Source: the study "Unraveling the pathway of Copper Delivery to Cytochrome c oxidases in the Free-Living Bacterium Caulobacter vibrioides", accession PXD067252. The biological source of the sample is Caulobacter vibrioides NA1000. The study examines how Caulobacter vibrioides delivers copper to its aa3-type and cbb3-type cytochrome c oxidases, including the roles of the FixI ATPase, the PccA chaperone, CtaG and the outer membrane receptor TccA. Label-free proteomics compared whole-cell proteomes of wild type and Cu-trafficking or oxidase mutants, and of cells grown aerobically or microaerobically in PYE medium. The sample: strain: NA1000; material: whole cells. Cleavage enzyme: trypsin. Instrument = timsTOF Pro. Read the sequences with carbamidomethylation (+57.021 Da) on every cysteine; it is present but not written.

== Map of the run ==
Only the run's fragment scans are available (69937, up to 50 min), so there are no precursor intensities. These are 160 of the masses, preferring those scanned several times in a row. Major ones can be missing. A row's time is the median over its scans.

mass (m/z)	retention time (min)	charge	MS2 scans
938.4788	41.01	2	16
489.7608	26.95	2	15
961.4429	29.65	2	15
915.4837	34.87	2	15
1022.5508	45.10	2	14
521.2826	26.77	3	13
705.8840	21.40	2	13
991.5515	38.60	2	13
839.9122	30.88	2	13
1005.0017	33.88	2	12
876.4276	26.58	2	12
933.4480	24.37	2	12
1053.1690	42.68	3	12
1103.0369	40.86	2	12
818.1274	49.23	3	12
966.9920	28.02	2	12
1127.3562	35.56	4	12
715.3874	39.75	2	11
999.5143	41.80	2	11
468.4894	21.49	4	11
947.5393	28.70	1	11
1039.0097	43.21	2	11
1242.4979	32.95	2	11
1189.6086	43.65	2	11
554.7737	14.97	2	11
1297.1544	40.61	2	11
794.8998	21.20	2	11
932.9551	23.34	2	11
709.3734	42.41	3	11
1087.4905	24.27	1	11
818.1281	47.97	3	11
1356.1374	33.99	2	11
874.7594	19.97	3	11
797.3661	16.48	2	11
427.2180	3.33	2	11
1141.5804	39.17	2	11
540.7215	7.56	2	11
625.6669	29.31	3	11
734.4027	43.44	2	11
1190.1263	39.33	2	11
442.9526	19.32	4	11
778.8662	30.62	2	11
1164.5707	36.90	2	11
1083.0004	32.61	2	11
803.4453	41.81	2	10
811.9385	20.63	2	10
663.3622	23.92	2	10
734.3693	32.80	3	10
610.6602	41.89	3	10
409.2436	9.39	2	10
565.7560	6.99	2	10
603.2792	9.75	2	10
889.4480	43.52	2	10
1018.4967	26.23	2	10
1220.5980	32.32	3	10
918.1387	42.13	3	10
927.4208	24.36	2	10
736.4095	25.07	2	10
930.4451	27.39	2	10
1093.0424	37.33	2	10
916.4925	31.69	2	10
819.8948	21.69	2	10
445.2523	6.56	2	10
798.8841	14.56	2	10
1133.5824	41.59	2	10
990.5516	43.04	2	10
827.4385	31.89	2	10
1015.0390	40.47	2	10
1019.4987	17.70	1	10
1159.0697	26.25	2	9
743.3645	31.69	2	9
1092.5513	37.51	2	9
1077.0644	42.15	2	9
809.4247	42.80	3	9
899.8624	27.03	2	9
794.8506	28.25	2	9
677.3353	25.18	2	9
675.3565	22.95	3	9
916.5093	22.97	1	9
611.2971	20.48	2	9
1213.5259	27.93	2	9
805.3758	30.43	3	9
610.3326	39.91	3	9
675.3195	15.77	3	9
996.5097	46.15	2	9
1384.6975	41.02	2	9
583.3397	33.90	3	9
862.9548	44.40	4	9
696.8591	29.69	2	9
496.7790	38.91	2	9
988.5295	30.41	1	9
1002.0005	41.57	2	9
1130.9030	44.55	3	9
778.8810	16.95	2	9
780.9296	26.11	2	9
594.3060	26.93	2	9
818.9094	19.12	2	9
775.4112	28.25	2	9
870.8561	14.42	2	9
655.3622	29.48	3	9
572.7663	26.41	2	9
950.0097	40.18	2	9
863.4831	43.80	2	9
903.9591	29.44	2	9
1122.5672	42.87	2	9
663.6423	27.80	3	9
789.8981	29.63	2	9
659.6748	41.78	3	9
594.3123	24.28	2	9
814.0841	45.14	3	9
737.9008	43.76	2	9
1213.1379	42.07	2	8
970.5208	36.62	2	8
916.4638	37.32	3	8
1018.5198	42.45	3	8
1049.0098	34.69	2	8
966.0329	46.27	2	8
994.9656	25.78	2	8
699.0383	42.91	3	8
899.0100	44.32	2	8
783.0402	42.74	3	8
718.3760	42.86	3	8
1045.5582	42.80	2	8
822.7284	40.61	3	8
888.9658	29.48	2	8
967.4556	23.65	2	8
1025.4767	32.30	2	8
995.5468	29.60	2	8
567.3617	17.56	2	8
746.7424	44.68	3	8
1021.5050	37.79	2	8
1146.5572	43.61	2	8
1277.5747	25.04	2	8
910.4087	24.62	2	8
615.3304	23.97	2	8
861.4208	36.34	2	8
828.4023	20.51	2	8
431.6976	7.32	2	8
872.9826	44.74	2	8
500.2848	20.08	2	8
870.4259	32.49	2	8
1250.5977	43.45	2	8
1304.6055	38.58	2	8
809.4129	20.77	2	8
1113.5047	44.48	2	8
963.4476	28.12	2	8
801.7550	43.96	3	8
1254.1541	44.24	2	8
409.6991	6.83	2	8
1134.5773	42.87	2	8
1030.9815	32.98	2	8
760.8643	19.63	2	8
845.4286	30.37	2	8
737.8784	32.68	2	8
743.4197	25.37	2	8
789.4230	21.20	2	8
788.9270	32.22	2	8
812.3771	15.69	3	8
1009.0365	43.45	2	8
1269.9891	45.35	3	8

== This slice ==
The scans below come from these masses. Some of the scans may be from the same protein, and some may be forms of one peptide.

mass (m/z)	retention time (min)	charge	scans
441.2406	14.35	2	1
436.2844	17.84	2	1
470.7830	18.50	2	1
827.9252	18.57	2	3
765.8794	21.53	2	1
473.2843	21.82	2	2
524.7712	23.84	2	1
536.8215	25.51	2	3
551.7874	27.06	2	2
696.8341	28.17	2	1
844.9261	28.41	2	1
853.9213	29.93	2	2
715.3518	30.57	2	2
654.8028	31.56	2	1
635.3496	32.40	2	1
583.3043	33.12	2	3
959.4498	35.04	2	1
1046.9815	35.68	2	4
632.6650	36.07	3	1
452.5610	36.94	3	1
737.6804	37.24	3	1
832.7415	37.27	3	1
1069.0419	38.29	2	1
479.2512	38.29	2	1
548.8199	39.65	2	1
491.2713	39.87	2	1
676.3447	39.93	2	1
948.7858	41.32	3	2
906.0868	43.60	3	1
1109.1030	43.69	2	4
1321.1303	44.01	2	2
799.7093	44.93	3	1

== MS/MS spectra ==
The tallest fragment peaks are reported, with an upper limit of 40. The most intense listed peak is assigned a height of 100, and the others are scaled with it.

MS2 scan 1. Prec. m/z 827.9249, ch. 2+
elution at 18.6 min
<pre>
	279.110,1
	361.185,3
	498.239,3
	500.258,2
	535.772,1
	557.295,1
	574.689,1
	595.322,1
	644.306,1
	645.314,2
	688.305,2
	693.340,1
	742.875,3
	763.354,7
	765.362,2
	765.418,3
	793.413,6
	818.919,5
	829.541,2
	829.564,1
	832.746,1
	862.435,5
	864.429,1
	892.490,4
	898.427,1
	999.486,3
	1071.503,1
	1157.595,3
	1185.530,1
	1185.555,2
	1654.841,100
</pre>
Proposed peptides:
* VAVVTDAHVGAHHGER [near certain]
Peak annotations:
1654.841: prec
763.354: y7
793.413: b8
862.435: y8
818.919: prec-H2O^2
892.490: b9
999.486: y9
1157.595: b12
742.875: y14^2
361.185: y3
498.239: y4
1185.555: y11
535.772: y10^2
693.340: y13^2

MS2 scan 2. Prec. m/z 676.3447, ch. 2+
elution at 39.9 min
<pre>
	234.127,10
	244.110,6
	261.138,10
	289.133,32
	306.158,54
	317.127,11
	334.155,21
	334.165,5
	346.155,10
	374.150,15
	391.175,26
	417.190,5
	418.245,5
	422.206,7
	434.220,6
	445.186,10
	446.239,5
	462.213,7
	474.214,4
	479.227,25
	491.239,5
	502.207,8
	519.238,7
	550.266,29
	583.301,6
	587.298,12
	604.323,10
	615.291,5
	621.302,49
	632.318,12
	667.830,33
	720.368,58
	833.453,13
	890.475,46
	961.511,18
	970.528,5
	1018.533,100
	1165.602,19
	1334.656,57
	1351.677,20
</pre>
Proposed peptides:
* WFGAGIVAAGMGSK [near certain]
Peak annotations:
1018.533: y12
720.368: y8
306.158: a2
621.302: y7
890.475: y10
667.830: prec-NH3^2
550.266: y6
391.175: b3
479.227: y5
334.155: b2
1351.677: prec
1165.602: y13
961.511: y11
833.453: y9
632.318: b6
317.127: int. AGMG
604.323: a6
462.213: b4
519.238: b5
422.206: y4
434.220: a4
583.301: y13^2
491.239: a5

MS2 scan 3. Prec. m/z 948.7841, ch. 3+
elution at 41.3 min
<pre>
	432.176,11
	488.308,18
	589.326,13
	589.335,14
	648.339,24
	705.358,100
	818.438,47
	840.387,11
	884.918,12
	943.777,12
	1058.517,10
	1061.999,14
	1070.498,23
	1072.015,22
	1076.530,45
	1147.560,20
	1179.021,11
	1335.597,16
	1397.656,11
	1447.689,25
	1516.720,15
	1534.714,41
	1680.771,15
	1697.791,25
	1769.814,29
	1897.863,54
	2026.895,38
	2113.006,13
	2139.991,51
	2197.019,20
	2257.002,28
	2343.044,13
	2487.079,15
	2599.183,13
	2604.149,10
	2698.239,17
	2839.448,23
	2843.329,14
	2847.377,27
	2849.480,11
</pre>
Proposed peptides:
* KIPYSPGCGSASEISYAEELGCEIVK [near certain]
Peak annotations:
705.358: y6
1897.863: b18
2139.991: b20
818.438: y7
1076.530: y9
1534.714: b15
2026.895: b19
1447.689: b14
1697.791: b16
648.339: y5
1070.498: b20^2
1147.560: y10
2197.019: b21
488.308: y4
2698.239: b25
1516.720: b15-H2O
1680.771: b16-NH3
1061.999: b20-NH3^2
589.335: b5
2343.044: y22
2599.183: b24
884.918: b17^2
1397.656: y12
840.387: b16-H2O^2
1179.021: b22^2
1058.517: y9-H2O

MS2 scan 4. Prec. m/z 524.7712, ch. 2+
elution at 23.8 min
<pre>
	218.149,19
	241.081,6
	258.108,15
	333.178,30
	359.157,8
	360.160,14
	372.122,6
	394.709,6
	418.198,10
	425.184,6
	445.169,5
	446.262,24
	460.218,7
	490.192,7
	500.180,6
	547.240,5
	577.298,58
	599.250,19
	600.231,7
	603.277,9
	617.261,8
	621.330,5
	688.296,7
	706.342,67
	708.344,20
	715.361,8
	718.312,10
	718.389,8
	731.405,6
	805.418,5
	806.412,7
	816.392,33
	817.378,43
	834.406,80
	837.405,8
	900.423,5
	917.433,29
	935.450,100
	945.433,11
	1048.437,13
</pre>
Proposed peptides:
* ITQEMLDAK [near certain]
Peak annotations:
935.450: y8
834.406: y7
706.342: y6
577.298: y5
817.378: y7-NH3
816.392: y7-H2O
333.178: y3
917.433: y8-H2O
446.262: y4
218.149: y2
258.108: int. QE
360.160: int. MLD
603.277: b5
359.157: int. TQE
490.192: int. TQEM

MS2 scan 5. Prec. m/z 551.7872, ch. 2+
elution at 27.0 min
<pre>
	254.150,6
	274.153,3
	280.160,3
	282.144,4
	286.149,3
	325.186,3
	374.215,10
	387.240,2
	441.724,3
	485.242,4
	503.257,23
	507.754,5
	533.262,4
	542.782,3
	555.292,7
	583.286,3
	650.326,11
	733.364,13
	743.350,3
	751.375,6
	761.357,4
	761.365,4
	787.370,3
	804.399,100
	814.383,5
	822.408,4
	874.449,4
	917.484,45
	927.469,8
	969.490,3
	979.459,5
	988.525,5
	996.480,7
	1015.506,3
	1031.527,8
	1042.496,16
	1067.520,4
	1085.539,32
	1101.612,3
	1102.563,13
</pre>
Proposed peptides: unassigned

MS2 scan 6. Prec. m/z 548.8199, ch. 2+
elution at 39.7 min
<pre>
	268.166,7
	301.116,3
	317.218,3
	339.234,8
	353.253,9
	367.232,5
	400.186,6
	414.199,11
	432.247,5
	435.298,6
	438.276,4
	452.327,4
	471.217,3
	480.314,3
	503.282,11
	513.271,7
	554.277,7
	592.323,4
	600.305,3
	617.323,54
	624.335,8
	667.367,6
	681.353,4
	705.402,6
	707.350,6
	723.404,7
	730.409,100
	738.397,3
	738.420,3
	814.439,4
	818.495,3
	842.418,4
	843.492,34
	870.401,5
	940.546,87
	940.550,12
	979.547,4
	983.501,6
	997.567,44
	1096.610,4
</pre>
Proposed peptides:
* VGPILNADVAK [near certain]
Peak annotations:
730.409: y7
940.546: y9
617.323: y6
997.567: y10
843.492: y8
414.199: int. LNAD
503.282: y5
624.335: int. PILNAD
268.166: int. GPI
432.247: y4
367.232: b4
979.547: y10-H2O
480.314: b5
317.218: y3
301.116: int. NAD

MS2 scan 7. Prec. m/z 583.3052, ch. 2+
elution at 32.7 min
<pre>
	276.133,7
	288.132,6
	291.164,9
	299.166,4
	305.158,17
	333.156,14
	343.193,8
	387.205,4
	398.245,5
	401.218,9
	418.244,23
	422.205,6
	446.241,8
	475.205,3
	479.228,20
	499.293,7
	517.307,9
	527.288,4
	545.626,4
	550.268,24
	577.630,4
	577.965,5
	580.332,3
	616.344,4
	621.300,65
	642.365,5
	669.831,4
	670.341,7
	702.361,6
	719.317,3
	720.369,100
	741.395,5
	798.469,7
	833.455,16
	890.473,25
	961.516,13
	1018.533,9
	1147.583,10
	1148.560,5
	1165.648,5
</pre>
Against scan 2, the neutral mass is about 186.08 Da lighter. Shared peaks include scan 2's y5, y6, y7, y8, y9, y10, y11 and y12. Moved by the same mass: that scan's b4 to 276.133 (b3 here), b5 to 333.156 (b4 here), b6 to 446.241 (b5 here).
Proposed peptides:
* FGAGIVAAGMGSK [near certain]
Peak annotations:
720.369: y8
621.300: y7
890.473: y10
550.268: y6
418.244: a5
479.228: y5
305.158: a4
833.455: y9
333.156: b4
961.516: y11
291.164: y3
1018.533: y12
446.241: b5
276.133: b3
422.205: y4
702.361: y8-H2O
527.288: b6-H2O
616.344: b7

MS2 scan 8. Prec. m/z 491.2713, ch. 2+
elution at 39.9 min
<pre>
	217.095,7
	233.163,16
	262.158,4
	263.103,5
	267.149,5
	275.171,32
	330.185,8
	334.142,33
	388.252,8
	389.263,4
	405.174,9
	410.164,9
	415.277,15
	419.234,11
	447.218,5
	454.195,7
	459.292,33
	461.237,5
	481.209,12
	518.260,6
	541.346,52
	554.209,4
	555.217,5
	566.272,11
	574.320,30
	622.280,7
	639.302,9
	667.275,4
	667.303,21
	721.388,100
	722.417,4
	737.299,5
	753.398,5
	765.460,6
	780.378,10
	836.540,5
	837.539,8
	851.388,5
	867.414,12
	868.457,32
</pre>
Proposed peptides:
* LFFDAIAGK [near certain]
Peak annotations:
721.388: y7
334.142: int. FDA
459.292: y5
275.171: y3
868.457: y8
574.320: y6
233.163: a2
481.209: int. FFDA
388.252: y4
263.103: int. FD

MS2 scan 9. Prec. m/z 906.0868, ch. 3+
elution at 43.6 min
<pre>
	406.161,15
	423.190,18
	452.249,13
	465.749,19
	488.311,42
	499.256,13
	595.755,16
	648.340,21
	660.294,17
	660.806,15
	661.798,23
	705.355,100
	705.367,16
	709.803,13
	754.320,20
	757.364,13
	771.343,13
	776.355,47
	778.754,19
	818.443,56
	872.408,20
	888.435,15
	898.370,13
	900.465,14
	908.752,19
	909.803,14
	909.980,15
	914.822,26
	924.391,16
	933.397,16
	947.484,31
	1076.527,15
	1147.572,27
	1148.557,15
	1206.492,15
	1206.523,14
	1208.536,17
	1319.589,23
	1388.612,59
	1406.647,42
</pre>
Relative to scan 3, this peptide measures about 128.09 Da lighter. The peaks in common include scan 3's y4, y5, y6, y7, y9 and y10. Shifted by that mass: scan 3's b14 to 1319.589 (b13 here), b15 to 1406.647 (b14 here).
Proposed peptides:
* IPYSPGCGSASEISYAEELGCEIVK [very likely]
Peak annotations:
705.355: y6
1388.612: b14-H2O
818.443: y7
1406.647: b14
488.311: y4
947.484: y8
1147.572: y10
1319.589: b13
648.340: y5
1076.527: y9
1206.523: b12

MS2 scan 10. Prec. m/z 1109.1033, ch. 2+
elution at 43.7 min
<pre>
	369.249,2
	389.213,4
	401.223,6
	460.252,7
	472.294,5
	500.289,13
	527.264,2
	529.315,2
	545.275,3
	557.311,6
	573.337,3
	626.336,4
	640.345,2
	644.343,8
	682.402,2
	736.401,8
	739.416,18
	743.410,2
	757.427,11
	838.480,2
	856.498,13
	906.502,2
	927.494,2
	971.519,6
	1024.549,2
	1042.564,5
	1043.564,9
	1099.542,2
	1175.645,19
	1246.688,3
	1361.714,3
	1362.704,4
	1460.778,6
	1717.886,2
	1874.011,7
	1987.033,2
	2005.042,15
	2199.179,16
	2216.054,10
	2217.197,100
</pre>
Proposed peptides:
* VIMGVGSIVDAPTAGIYIANGAK [near certain]
Peak annotations:
2217.197: prec
1175.645: y12
739.416: b8-H2O
2005.042: y21
500.289: b5
856.498: b9
757.427: b8
644.343: b7
736.401: y7
1874.011: y20
460.252: y5
401.223: b4
1460.778: y15
971.519: b10
557.311: b6
472.294: a5
1042.564: b11
389.213: y4
626.336: b7-H2O
573.337: y6
1361.714: y14
1246.688: y13
906.502: y9
1024.549: b11-H2O
838.480: b9-H2O
1717.886: y18
529.315: a6
1987.033: y21-H2O

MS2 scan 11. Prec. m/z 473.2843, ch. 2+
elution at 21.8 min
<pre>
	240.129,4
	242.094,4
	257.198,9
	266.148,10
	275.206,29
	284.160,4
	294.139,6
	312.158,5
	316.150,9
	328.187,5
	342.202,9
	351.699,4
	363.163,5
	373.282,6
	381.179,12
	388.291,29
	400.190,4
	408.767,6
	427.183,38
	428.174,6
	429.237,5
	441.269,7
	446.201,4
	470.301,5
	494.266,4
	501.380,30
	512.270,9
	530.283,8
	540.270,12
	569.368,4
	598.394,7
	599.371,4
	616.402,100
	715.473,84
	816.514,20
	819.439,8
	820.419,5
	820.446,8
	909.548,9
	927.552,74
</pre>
Proposed peptides:
* ETVDLIKK [near certain]
Peak annotations:
616.402: y5
715.473: y6
427.183: b4-H2O
501.380: y4
388.291: y3
275.206: y2
816.514: y7
540.270: b5-H2O
342.202: int. DLI
257.198: y2-H2O
316.150: int. TVD
441.269: int. VDLI
598.394: y5-H2O
408.767: y7^2
312.158: b3-H2O
429.237: int. TVDL
328.187: int. VDL
599.371: y5-NH3

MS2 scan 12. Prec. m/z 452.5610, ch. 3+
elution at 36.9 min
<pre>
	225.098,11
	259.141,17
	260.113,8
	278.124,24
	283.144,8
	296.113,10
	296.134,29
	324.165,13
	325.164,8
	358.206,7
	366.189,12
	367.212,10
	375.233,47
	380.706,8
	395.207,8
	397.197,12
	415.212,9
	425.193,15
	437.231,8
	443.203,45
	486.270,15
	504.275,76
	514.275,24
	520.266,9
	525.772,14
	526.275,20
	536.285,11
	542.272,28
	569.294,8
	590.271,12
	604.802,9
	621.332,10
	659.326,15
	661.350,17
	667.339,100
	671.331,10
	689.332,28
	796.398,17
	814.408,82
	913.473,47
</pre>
Proposed peptides:
* FASHVFYEVTR [near certain]
Peak annotations:
667.339: y5
814.408: y6
504.275: y4
375.233: y3
913.473: y7
443.203: b4
296.134: int. ASH
689.332: b6
542.272: b5
278.124: int. ASH-H2O
514.275: a5
796.398: y6-H2O
259.141: y2-NH3
425.193: b4-H2O
486.270: y4-H2O
525.772: y8^2
324.165: int. SHV
225.098: int. SH
671.331: b6-H2O
604.802: y10^2
325.164: y5-H2O^2
569.294: y9^2
358.206: y3-NH3

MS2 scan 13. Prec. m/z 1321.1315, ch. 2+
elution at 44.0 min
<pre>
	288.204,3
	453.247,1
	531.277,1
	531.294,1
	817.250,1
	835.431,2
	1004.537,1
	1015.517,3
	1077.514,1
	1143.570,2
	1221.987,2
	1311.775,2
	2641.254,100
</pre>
Proposed peptides:
* GAVFYGLDMEGVQMQGAQLDGADLR [toss-up]
Peak annotations:
2641.254: prec
288.204: y2
1015.517: y10
1143.570: y11
531.294: y5

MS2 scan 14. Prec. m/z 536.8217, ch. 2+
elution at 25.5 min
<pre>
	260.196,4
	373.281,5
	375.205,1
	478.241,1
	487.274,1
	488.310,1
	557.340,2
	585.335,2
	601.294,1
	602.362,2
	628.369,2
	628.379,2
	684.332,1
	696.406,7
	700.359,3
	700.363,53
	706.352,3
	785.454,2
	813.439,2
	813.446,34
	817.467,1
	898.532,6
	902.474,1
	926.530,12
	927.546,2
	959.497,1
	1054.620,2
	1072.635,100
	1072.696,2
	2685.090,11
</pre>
Proposed peptides:
* VRETVDLIK [near certain]
Peak annotations:
1072.635: prec
700.363: b6
813.446: b7
926.530: b8
898.532: a8
373.281: y3
260.196: y2
585.335: b5
785.454: a7
557.340: a5
817.467: y7
488.310: y4

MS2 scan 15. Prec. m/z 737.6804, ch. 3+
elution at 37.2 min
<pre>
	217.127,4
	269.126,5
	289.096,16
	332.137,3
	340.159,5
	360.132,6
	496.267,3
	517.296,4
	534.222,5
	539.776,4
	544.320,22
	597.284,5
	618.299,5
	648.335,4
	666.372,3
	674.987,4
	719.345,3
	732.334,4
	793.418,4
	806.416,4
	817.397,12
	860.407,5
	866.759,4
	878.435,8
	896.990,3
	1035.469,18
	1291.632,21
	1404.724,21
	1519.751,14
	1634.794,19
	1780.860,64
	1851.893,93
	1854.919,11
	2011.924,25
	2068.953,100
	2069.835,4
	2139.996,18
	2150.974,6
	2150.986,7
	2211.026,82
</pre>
Proposed peptides:
* AAGCAFNDIVDRDFDAQVAR [near certain]
Peak annotations:
2068.953: y18
1851.893: y16
2211.026: prec
1780.860: y15
2011.924: y17
544.320: y5
1404.724: y12
1291.632: y11
2139.996: y19
289.096: int. AGC
1519.751: y13
817.397: y14^2
360.132: b4
806.416: y7
332.137: a4

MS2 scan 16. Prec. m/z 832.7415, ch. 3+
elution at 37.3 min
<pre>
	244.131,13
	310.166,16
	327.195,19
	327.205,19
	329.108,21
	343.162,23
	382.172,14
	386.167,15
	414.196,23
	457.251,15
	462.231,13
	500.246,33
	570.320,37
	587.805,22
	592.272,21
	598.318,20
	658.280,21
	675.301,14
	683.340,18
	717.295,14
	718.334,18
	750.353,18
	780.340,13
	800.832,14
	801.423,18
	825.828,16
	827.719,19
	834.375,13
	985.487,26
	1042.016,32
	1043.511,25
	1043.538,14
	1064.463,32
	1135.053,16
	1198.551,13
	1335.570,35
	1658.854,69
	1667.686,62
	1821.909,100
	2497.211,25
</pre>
Proposed peptides:
* LDNANFYGADLQGADLTDASLRR [very likely]
Peak annotations:
1821.909: y17
1658.854: y16
1042.016: y19^2
343.162: b3
414.196: b4
587.805: y11^2
658.280: b6-NH3
801.423: y15^2
675.301: b6
Another precursor seems to contribute: NLVGDVEWSAEDATR/2 at m/z 831.39, with b3 327.205, y4 462.231, b6 598.318, y9 1064.463

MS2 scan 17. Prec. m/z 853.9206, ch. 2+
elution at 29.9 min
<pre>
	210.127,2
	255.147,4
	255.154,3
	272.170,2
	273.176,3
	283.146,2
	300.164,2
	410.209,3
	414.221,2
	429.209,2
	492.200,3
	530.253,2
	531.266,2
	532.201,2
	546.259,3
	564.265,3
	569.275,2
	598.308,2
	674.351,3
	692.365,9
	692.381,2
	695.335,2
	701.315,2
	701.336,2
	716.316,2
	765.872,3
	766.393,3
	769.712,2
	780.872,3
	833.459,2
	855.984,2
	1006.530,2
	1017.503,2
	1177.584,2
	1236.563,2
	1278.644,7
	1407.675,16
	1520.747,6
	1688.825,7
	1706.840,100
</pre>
Proposed peptides:
* WIETGGGEGKPSVFDK [very likely]
Peak annotations:
1706.840: prec
1407.675: y14
692.365: y6
1278.644: y13
1520.747: y15
546.259: int. PSVFD
674.351: y6-H2O
780.872: b15^2
569.275: b5-H2O
530.253: b4
1177.584: y12
695.335: y14-H2O^2
429.209: b3
1006.530: y9
701.315: b7

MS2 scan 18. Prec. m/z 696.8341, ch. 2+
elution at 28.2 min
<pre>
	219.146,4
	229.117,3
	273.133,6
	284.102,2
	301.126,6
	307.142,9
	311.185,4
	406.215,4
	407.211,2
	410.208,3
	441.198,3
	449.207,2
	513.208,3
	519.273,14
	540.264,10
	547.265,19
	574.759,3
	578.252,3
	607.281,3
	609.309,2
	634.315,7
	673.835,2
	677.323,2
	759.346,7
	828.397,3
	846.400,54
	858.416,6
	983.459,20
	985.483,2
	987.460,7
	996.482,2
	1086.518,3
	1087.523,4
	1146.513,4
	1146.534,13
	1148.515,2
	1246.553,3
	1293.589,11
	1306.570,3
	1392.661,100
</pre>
Proposed peptides:
* VFYHPDVEVCK [near certain]
Peak annotations:
1392.661: prec
846.400: y7
983.459: y8
547.265: b4
519.273: a4
1146.534: y9
1293.589: y10
540.264: int. PDVEV
307.142: y2
987.460: b8
634.315: y5
759.346: b6
301.126: int. YH
273.133: int. YH-CO
858.416: b7
219.146: a2
1087.523: b9 iso1
406.215: y3
1086.518: b9
828.397: y7-H2O
410.208: b3
441.198: int. PDVE
229.117: int. VE
513.208: int. YHPD
1246.553: b10

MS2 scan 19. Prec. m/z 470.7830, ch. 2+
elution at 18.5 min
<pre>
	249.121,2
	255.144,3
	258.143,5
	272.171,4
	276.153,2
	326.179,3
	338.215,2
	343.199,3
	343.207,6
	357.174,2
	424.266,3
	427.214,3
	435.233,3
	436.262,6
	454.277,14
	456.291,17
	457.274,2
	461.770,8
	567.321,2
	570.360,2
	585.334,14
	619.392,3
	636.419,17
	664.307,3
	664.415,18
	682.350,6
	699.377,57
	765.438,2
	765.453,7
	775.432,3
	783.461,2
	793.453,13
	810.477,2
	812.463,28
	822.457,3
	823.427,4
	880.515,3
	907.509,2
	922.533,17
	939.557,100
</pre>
Proposed peptides:
* KLNELAPR [near certain]
Peak annotations:
699.377: y6
812.463: y7
456.291: y4
585.334: y5
343.207: y3
682.350: y6-NH3
272.171: y2
326.179: y3-NH3
255.144: y2-NH3
357.174: int. LNE
567.321: y5-H2O
338.215: b3-H2O

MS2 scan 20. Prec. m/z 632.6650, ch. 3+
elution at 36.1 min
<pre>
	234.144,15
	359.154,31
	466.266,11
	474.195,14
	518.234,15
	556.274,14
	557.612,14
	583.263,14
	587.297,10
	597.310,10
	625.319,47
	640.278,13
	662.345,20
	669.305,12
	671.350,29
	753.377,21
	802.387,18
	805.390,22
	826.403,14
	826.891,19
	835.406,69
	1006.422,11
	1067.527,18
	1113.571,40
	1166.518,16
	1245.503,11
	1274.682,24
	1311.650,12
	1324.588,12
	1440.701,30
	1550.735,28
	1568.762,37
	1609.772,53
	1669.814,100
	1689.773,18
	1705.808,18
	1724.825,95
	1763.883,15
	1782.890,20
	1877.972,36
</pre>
Proposed peptides:
* LITQEMLDAKDYAGISK [near certain]
Peak annotations:
1669.814: y15
835.406: y15^2
1568.762: y14
359.154: int. TQE
1440.701: y13
1550.735: y14-H2O
753.377: y7
1782.890: y16
826.891: y15-NH3^2
1067.527: y10
234.144: y2
826.403: y15-H2O^2
1311.650: y12

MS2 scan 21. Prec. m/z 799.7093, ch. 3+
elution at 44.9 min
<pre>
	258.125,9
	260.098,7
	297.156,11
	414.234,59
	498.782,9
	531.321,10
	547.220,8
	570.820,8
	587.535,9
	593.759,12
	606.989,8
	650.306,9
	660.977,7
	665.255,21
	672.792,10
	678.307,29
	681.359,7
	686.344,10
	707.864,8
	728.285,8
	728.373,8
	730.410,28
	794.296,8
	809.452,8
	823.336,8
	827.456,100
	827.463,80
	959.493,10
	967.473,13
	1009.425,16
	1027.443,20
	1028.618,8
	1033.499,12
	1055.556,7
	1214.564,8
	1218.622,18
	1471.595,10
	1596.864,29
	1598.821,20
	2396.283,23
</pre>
Proposed peptides: no reliable match

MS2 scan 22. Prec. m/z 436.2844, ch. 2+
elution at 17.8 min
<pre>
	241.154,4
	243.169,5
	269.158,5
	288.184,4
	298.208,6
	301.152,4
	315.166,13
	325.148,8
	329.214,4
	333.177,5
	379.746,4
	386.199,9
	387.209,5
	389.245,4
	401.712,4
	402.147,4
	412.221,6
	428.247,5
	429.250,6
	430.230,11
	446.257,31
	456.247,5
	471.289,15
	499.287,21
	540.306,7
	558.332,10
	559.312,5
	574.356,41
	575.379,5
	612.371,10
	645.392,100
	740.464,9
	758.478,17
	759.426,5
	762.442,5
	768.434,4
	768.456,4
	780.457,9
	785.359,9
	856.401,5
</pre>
Proposed peptides:
* LLAKGEIK [near certain]
Peak annotations:
645.392: y6
574.356: y5
446.257: y4
758.478: y7
315.166: int. KGE
612.371: b6
740.464: y7-H2O
298.208: b3
243.169: y2-NH3
428.247: y4-H2O
379.746: y7^2
389.245: y3

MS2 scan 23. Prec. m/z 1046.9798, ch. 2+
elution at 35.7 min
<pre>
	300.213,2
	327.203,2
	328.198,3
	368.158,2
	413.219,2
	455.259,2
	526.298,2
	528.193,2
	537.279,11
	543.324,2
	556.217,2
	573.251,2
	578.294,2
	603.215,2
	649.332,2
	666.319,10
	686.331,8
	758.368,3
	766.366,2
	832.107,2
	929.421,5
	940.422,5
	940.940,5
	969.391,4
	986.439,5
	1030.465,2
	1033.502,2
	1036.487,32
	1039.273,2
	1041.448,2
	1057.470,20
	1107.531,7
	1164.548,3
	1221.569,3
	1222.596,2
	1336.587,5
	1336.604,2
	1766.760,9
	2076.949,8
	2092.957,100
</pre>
Proposed peptides:
* NVIQACADGGAPCIEFTNR [near certain]
Peak annotations:
2092.957: prec
1036.487: y8
1057.470: b11
537.279: y4
666.319: y5
1766.760: y16
686.331: b6
1107.531: y9
1336.587: y12
929.421: b9
986.439: b10
940.422: y17^2
1221.569: y11
1164.548: y10
526.298: b5
327.203: b3
455.259: b4

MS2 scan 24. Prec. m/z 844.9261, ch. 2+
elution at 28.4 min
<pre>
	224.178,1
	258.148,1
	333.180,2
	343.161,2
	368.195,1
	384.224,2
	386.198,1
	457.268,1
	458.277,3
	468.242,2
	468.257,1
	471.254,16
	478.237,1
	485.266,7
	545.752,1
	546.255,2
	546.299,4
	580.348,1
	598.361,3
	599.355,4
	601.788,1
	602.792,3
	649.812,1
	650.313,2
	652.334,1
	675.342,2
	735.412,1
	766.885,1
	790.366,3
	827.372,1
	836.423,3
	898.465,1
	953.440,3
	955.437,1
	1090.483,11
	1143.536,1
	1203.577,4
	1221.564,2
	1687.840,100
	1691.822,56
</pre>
Proposed peptides: unidentified
Several fragments fit a peptide of similar m/z: GVTQVIHYDEGVGTGR/2 at m/z 844.42, with y6 546.299, y7 675.342, b7 735.412, y8 790.366, y11 1203.577

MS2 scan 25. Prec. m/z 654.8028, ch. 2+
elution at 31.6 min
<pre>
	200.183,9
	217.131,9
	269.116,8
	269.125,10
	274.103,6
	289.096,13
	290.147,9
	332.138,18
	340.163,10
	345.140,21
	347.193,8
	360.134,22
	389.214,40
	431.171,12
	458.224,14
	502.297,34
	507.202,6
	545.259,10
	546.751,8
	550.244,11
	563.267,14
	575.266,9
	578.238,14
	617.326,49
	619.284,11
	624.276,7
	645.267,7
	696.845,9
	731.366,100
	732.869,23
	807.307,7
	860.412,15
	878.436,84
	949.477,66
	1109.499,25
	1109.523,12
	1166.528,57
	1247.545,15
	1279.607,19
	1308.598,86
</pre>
Against scan 15, this peptide measures about 902.43 Da lighter. Shared peaks include scan 15's b4. Shifted by that mass: scan 15's y11 to 389.214 (y3 here), y12 to 502.297 (y4 here), y13 to 617.326 (y5 here), y15 to 878.436 (y7 here), y16 to 949.477 (y8 here).
Proposed peptides:
* AAGCAFNDIVDR [near certain]
Peak annotations:
731.366: y6
1308.598: prec
878.436: y7
949.477: y8
1166.528: y10
617.326: y5
389.214: y3
502.297: y4
1109.499: y9
360.134: b4
332.138: a4
578.238: b6
289.096: int. AGC
431.171: b5
550.244: a6
619.284: y11^2
290.147: y2
807.307: b8

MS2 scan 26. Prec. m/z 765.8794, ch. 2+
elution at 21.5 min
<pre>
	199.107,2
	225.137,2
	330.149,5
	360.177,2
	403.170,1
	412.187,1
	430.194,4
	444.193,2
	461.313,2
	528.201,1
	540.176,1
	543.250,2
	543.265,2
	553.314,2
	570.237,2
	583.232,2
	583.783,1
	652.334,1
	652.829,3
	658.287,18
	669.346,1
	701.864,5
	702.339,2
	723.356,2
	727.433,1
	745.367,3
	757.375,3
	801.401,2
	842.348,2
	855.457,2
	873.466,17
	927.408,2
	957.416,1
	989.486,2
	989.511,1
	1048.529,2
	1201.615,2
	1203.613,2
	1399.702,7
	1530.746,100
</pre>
Proposed peptides:
* MPTGGVDPDEASVKK [likely]
Peak annotations:
1530.746: prec
658.287: b7
873.466: y8
1399.702: y14
330.149: b3
757.375: prec-NH3^2
543.265: b6
855.457: y8-H2O
1201.615: y12
461.313: y4
444.193: b5

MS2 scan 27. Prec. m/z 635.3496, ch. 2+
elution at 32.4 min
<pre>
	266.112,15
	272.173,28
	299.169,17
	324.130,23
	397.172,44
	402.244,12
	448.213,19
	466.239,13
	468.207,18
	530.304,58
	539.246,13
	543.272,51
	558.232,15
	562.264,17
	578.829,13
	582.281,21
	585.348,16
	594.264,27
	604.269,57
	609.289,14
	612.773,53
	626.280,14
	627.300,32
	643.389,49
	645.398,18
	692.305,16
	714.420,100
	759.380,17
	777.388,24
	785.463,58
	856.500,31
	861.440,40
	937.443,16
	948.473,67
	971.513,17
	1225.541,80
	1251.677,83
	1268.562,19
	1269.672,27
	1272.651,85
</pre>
Proposed peptides:
* QGLDAAALGAQVR [near certain]
Peak annotations:
714.420: y7
785.463: y8
530.304: y5
643.389: y6
397.172: b4-NH3
627.300: b7
856.500: y9
468.207: b5-NH3
299.169: b3
971.513: y10
609.289: b7-H2O
539.246: b6-NH3
402.244: y3

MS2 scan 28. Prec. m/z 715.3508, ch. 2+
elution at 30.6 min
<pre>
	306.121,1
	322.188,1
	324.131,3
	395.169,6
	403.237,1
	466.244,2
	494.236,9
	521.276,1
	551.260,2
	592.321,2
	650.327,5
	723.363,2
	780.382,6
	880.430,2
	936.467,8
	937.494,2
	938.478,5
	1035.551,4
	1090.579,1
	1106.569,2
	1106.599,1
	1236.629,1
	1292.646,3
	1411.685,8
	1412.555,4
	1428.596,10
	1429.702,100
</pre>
Proposed peptides:
* HGEAVGVGMAQAFR [near certain]
Peak annotations:
1429.702: prec
494.236: b5
936.467: y9
780.382: y7
395.169: b4
650.327: b7
1035.551: y10
1292.646: y13
324.131: b3
551.260: b6
466.244: a5
723.363: y6
1106.569: y11
592.321: y5
306.121: b3-H2O
322.188: y2

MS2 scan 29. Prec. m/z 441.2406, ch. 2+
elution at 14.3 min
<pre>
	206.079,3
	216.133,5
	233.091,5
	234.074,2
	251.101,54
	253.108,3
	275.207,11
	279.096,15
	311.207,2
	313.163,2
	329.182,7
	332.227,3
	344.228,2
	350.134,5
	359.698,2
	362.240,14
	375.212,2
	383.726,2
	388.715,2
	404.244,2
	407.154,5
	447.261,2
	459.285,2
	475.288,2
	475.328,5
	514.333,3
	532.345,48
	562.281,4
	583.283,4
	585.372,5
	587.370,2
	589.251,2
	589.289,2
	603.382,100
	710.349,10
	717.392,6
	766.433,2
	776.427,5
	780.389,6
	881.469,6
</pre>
Proposed peptides:
* DYAGISKK [near certain]
Peak annotations:
603.382: y6
251.101: a2
532.345: y5
279.096: b2
362.240: y3
275.207: y2
329.182: int. AGIS
881.469: prec
216.133: int. SK
350.134: b3
585.372: y6-H2O
407.154: b4
475.328: y4
514.333: y5-H2O
375.212: y7-NH3^2
383.726: y7^2
344.228: y3-H2O

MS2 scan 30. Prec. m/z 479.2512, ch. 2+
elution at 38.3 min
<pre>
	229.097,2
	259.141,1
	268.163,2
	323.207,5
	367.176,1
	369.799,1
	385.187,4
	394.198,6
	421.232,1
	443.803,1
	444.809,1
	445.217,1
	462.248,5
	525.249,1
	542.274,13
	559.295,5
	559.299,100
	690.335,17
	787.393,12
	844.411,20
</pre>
Proposed peptides:
* LGPMPWTR [near certain]
Peak annotations:
559.299: y4
844.411: y7
690.335: y5
542.274: y4-NH3
787.393: y6
394.198: y6^2
462.248: y3
385.187: y6-H2O^2
268.163: b3
445.217: y3-NH3
259.141: y2-NH3

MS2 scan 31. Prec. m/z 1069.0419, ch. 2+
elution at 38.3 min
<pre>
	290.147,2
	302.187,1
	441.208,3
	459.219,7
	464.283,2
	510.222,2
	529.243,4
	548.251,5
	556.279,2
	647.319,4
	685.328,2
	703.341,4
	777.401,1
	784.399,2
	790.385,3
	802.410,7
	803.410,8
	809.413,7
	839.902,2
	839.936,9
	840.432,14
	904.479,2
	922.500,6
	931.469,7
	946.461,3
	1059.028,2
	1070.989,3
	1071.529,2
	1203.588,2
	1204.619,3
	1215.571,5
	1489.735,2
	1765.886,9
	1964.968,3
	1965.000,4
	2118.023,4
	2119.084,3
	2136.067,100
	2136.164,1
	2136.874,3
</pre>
Proposed peptides:
* TAAQSPPGVLPDAAATNWVDR [very likely]
Peak annotations:
840.432: y16^2 iso1
839.936: y16^2
1765.886: y17
459.219: b5
809.413: b9
922.500: b10
1215.571: y11
441.208: b5-H2O
1964.968: y19
790.385: y6
556.279: b6
290.147: y2
904.479: b10-H2O

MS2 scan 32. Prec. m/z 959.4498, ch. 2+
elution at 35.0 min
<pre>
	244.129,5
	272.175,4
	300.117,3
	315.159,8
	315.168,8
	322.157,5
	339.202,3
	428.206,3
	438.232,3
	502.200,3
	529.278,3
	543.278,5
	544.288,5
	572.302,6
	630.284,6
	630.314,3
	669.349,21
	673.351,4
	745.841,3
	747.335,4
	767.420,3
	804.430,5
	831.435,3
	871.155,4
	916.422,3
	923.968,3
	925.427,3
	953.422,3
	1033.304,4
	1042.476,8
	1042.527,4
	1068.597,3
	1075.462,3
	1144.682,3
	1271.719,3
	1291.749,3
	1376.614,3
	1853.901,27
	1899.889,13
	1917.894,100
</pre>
Proposed peptides:
* SGVAIN[+0.9840]GFEGGQMPLHM[+15.9949]R [likely]
* SGVAINGFEGGQ[+0.9840]MPLHM[+15.9949]R [long shot]
Peak annotations for the leading candidate:
1917.894: prec
669.349: y5
1042.476: y9
315.168: b4
572.302: y4
244.129: b3
322.157: y2
543.278: b6
745.841: y13^2
916.422: b10-NH3

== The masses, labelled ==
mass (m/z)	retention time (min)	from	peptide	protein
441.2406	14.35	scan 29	DYAGISKK	4-hydroxy-2-oxoglutarate aldolase/2-dehydro-3-deoxyphosphogluconate aldolase (A0A0H3C6Y5)
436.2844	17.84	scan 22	LLAKGEIK	rplO
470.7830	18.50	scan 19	KLNELAPR	rplO
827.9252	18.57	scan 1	VAVVTDAHVGAHHGER	aroB
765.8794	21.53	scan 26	MPTGGVDPDEASVKK (uncertain)	4-hydroxy-2-oxoglutarate aldolase/2-dehydro-3-deoxyphosphogluconate aldolase (A0A0H3C6Y5), if the peptide is right
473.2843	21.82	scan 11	ETVDLIKK	4-hydroxy-2-oxoglutarate aldolase/2-dehydro-3-deoxyphosphogluconate aldolase (A0A0H3C6Y5)
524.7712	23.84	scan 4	ITQEMLDAK	4-hydroxy-2-oxoglutarate aldolase/2-dehydro-3-deoxyphosphogluconate aldolase (A0A0H3C6Y5)
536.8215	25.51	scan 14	VRETVDLIK	4-hydroxy-2-oxoglutarate aldolase/2-dehydro-3-deoxyphosphogluconate aldolase (A0A0H3C6Y5)
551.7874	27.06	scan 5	no label	-
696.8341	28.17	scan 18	VFYHPDVEVCK	4-hydroxy-2-oxoglutarate aldolase/2-dehydro-3-deoxyphosphogluconate aldolase (A0A0H3C6Y5)
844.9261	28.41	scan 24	no label	-
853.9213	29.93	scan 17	WIETGGGEGKPSVFDK	Pentapeptide repeat protein (A0A0H3C8U2)
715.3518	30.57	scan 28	HGEAVGVGMAQAFR	aroB
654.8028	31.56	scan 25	AAGCAFNDIVDR	ubiA
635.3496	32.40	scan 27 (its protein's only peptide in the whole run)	QGLDAAALGAQVR	HipB transcriptional regulator (A0A0H3C5I2) (rests on one peptide)
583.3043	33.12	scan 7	FGAGIVAAGMGSK	4-hydroxy-2-oxoglutarate aldolase/2-dehydro-3-deoxyphosphogluconate aldolase (A0A0H3C6Y5)
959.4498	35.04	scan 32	SGVAIN[+0.9840]GFEGGQMPLHM[+15.9949]R (uncertain)	rplO, if the peptide is right
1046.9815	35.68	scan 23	NVIQACADGGAPCIEFTNR	4-hydroxy-2-oxoglutarate aldolase/2-dehydro-3-deoxyphosphogluconate aldolase (A0A0H3C6Y5)
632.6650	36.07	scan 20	LITQEMLDAKDYAGISK	4-hydroxy-2-oxoglutarate aldolase/2-dehydro-3-deoxyphosphogluconate aldolase (A0A0H3C6Y5)
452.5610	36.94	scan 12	FASHVFYEVTR	4-hydroxy-2-oxoglutarate aldolase/2-dehydro-3-deoxyphosphogluconate aldolase (A0A0H3C6Y5)
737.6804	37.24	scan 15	AAGCAFNDIVDRDFDAQVAR	ubiA
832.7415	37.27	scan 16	LDNANFYGADLQGADLTDASLRR	Pentapeptide repeat protein (A0A0H3C8U2)
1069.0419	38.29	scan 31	TAAQSPPGVLPDAAATNWVDR	ubiA
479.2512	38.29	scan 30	LGPMPWTR	4-hydroxy-2-oxoglutarate aldolase/2-dehydro-3-deoxyphosphogluconate aldolase (A0A0H3C6Y5)
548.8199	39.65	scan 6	VGPILNADVAK	4-hydroxy-2-oxoglutarate aldolase/2-dehydro-3-deoxyphosphogluconate aldolase (A0A0H3C6Y5)
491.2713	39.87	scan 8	LFFDAIAGK	TetR-family transcriptional regulator (A0A0H3C519)
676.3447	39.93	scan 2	WFGAGIVAAGMGSK	4-hydroxy-2-oxoglutarate aldolase/2-dehydro-3-deoxyphosphogluconate aldolase (A0A0H3C6Y5)
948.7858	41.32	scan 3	KIPYSPGCGSASEISYAEELGCEIVK	4-hydroxy-2-oxoglutarate aldolase/2-dehydro-3-deoxyphosphogluconate aldolase (A0A0H3C6Y5)
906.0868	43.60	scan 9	IPYSPGCGSASEISYAEELGCEIVK	4-hydroxy-2-oxoglutarate aldolase/2-dehydro-3-deoxyphosphogluconate aldolase (A0A0H3C6Y5)
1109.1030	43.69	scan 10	VIMGVGSIVDAPTAGIYIANGAK	4-hydroxy-2-oxoglutarate aldolase/2-dehydro-3-deoxyphosphogluconate aldolase (A0A0H3C6Y5)
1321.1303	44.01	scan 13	GAVFYGLDMEGVQMQGAQLDGADLR (uncertain)	Pentapeptide repeat protein (A0A0H3C8U2), if the peptide is right
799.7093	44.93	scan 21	no label	-

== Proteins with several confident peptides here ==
- Scans 1 and 28: 2 peptides of 3-dehydroquinate synthase (aroB, B8H332). These scans cover residues 40-55 and 268-281 of its 370 residues.
- Scans 2, 3, 4, 6, 7, 9, 10, 11, 12, 14, 18, 20, 23, 29 and 30: 15 peptides of 4-hydroxy-2-oxoglutarate aldolase/2-dehydro-3-deoxyphosphogluconate aldolase (CCNA_01562, A0A0H3C6Y5). These scans cover residues 20-49, 52-62, 71-93, 96-106, 112-137, 154-161 and 178-219 of its 224 residues. Scan 26 may belong here too.
- Scans 15, 25 and 31: 3 peptides of 4-hydroxybenzoate octaprenyltransferase (ubiA, A0A0H3CBU3). These scans cover residues 2-22 and 82-101 of its 315 residues.
- Scans 16 and 17: 2 peptides of Pentapeptide repeat protein (CCNA_02343, A0A0H3C8U2). These scans cover residues 76-98 and 260-275 of its 419 residues. Scan 13 may belong here too.
- Scans 19 and 22: 2 peptides of Large ribosomal subunit protein uL15 (rplO, B8H4F3). These scans cover residues 3-10 and 117-124 of its 161 residues. Scan 32 may belong here too.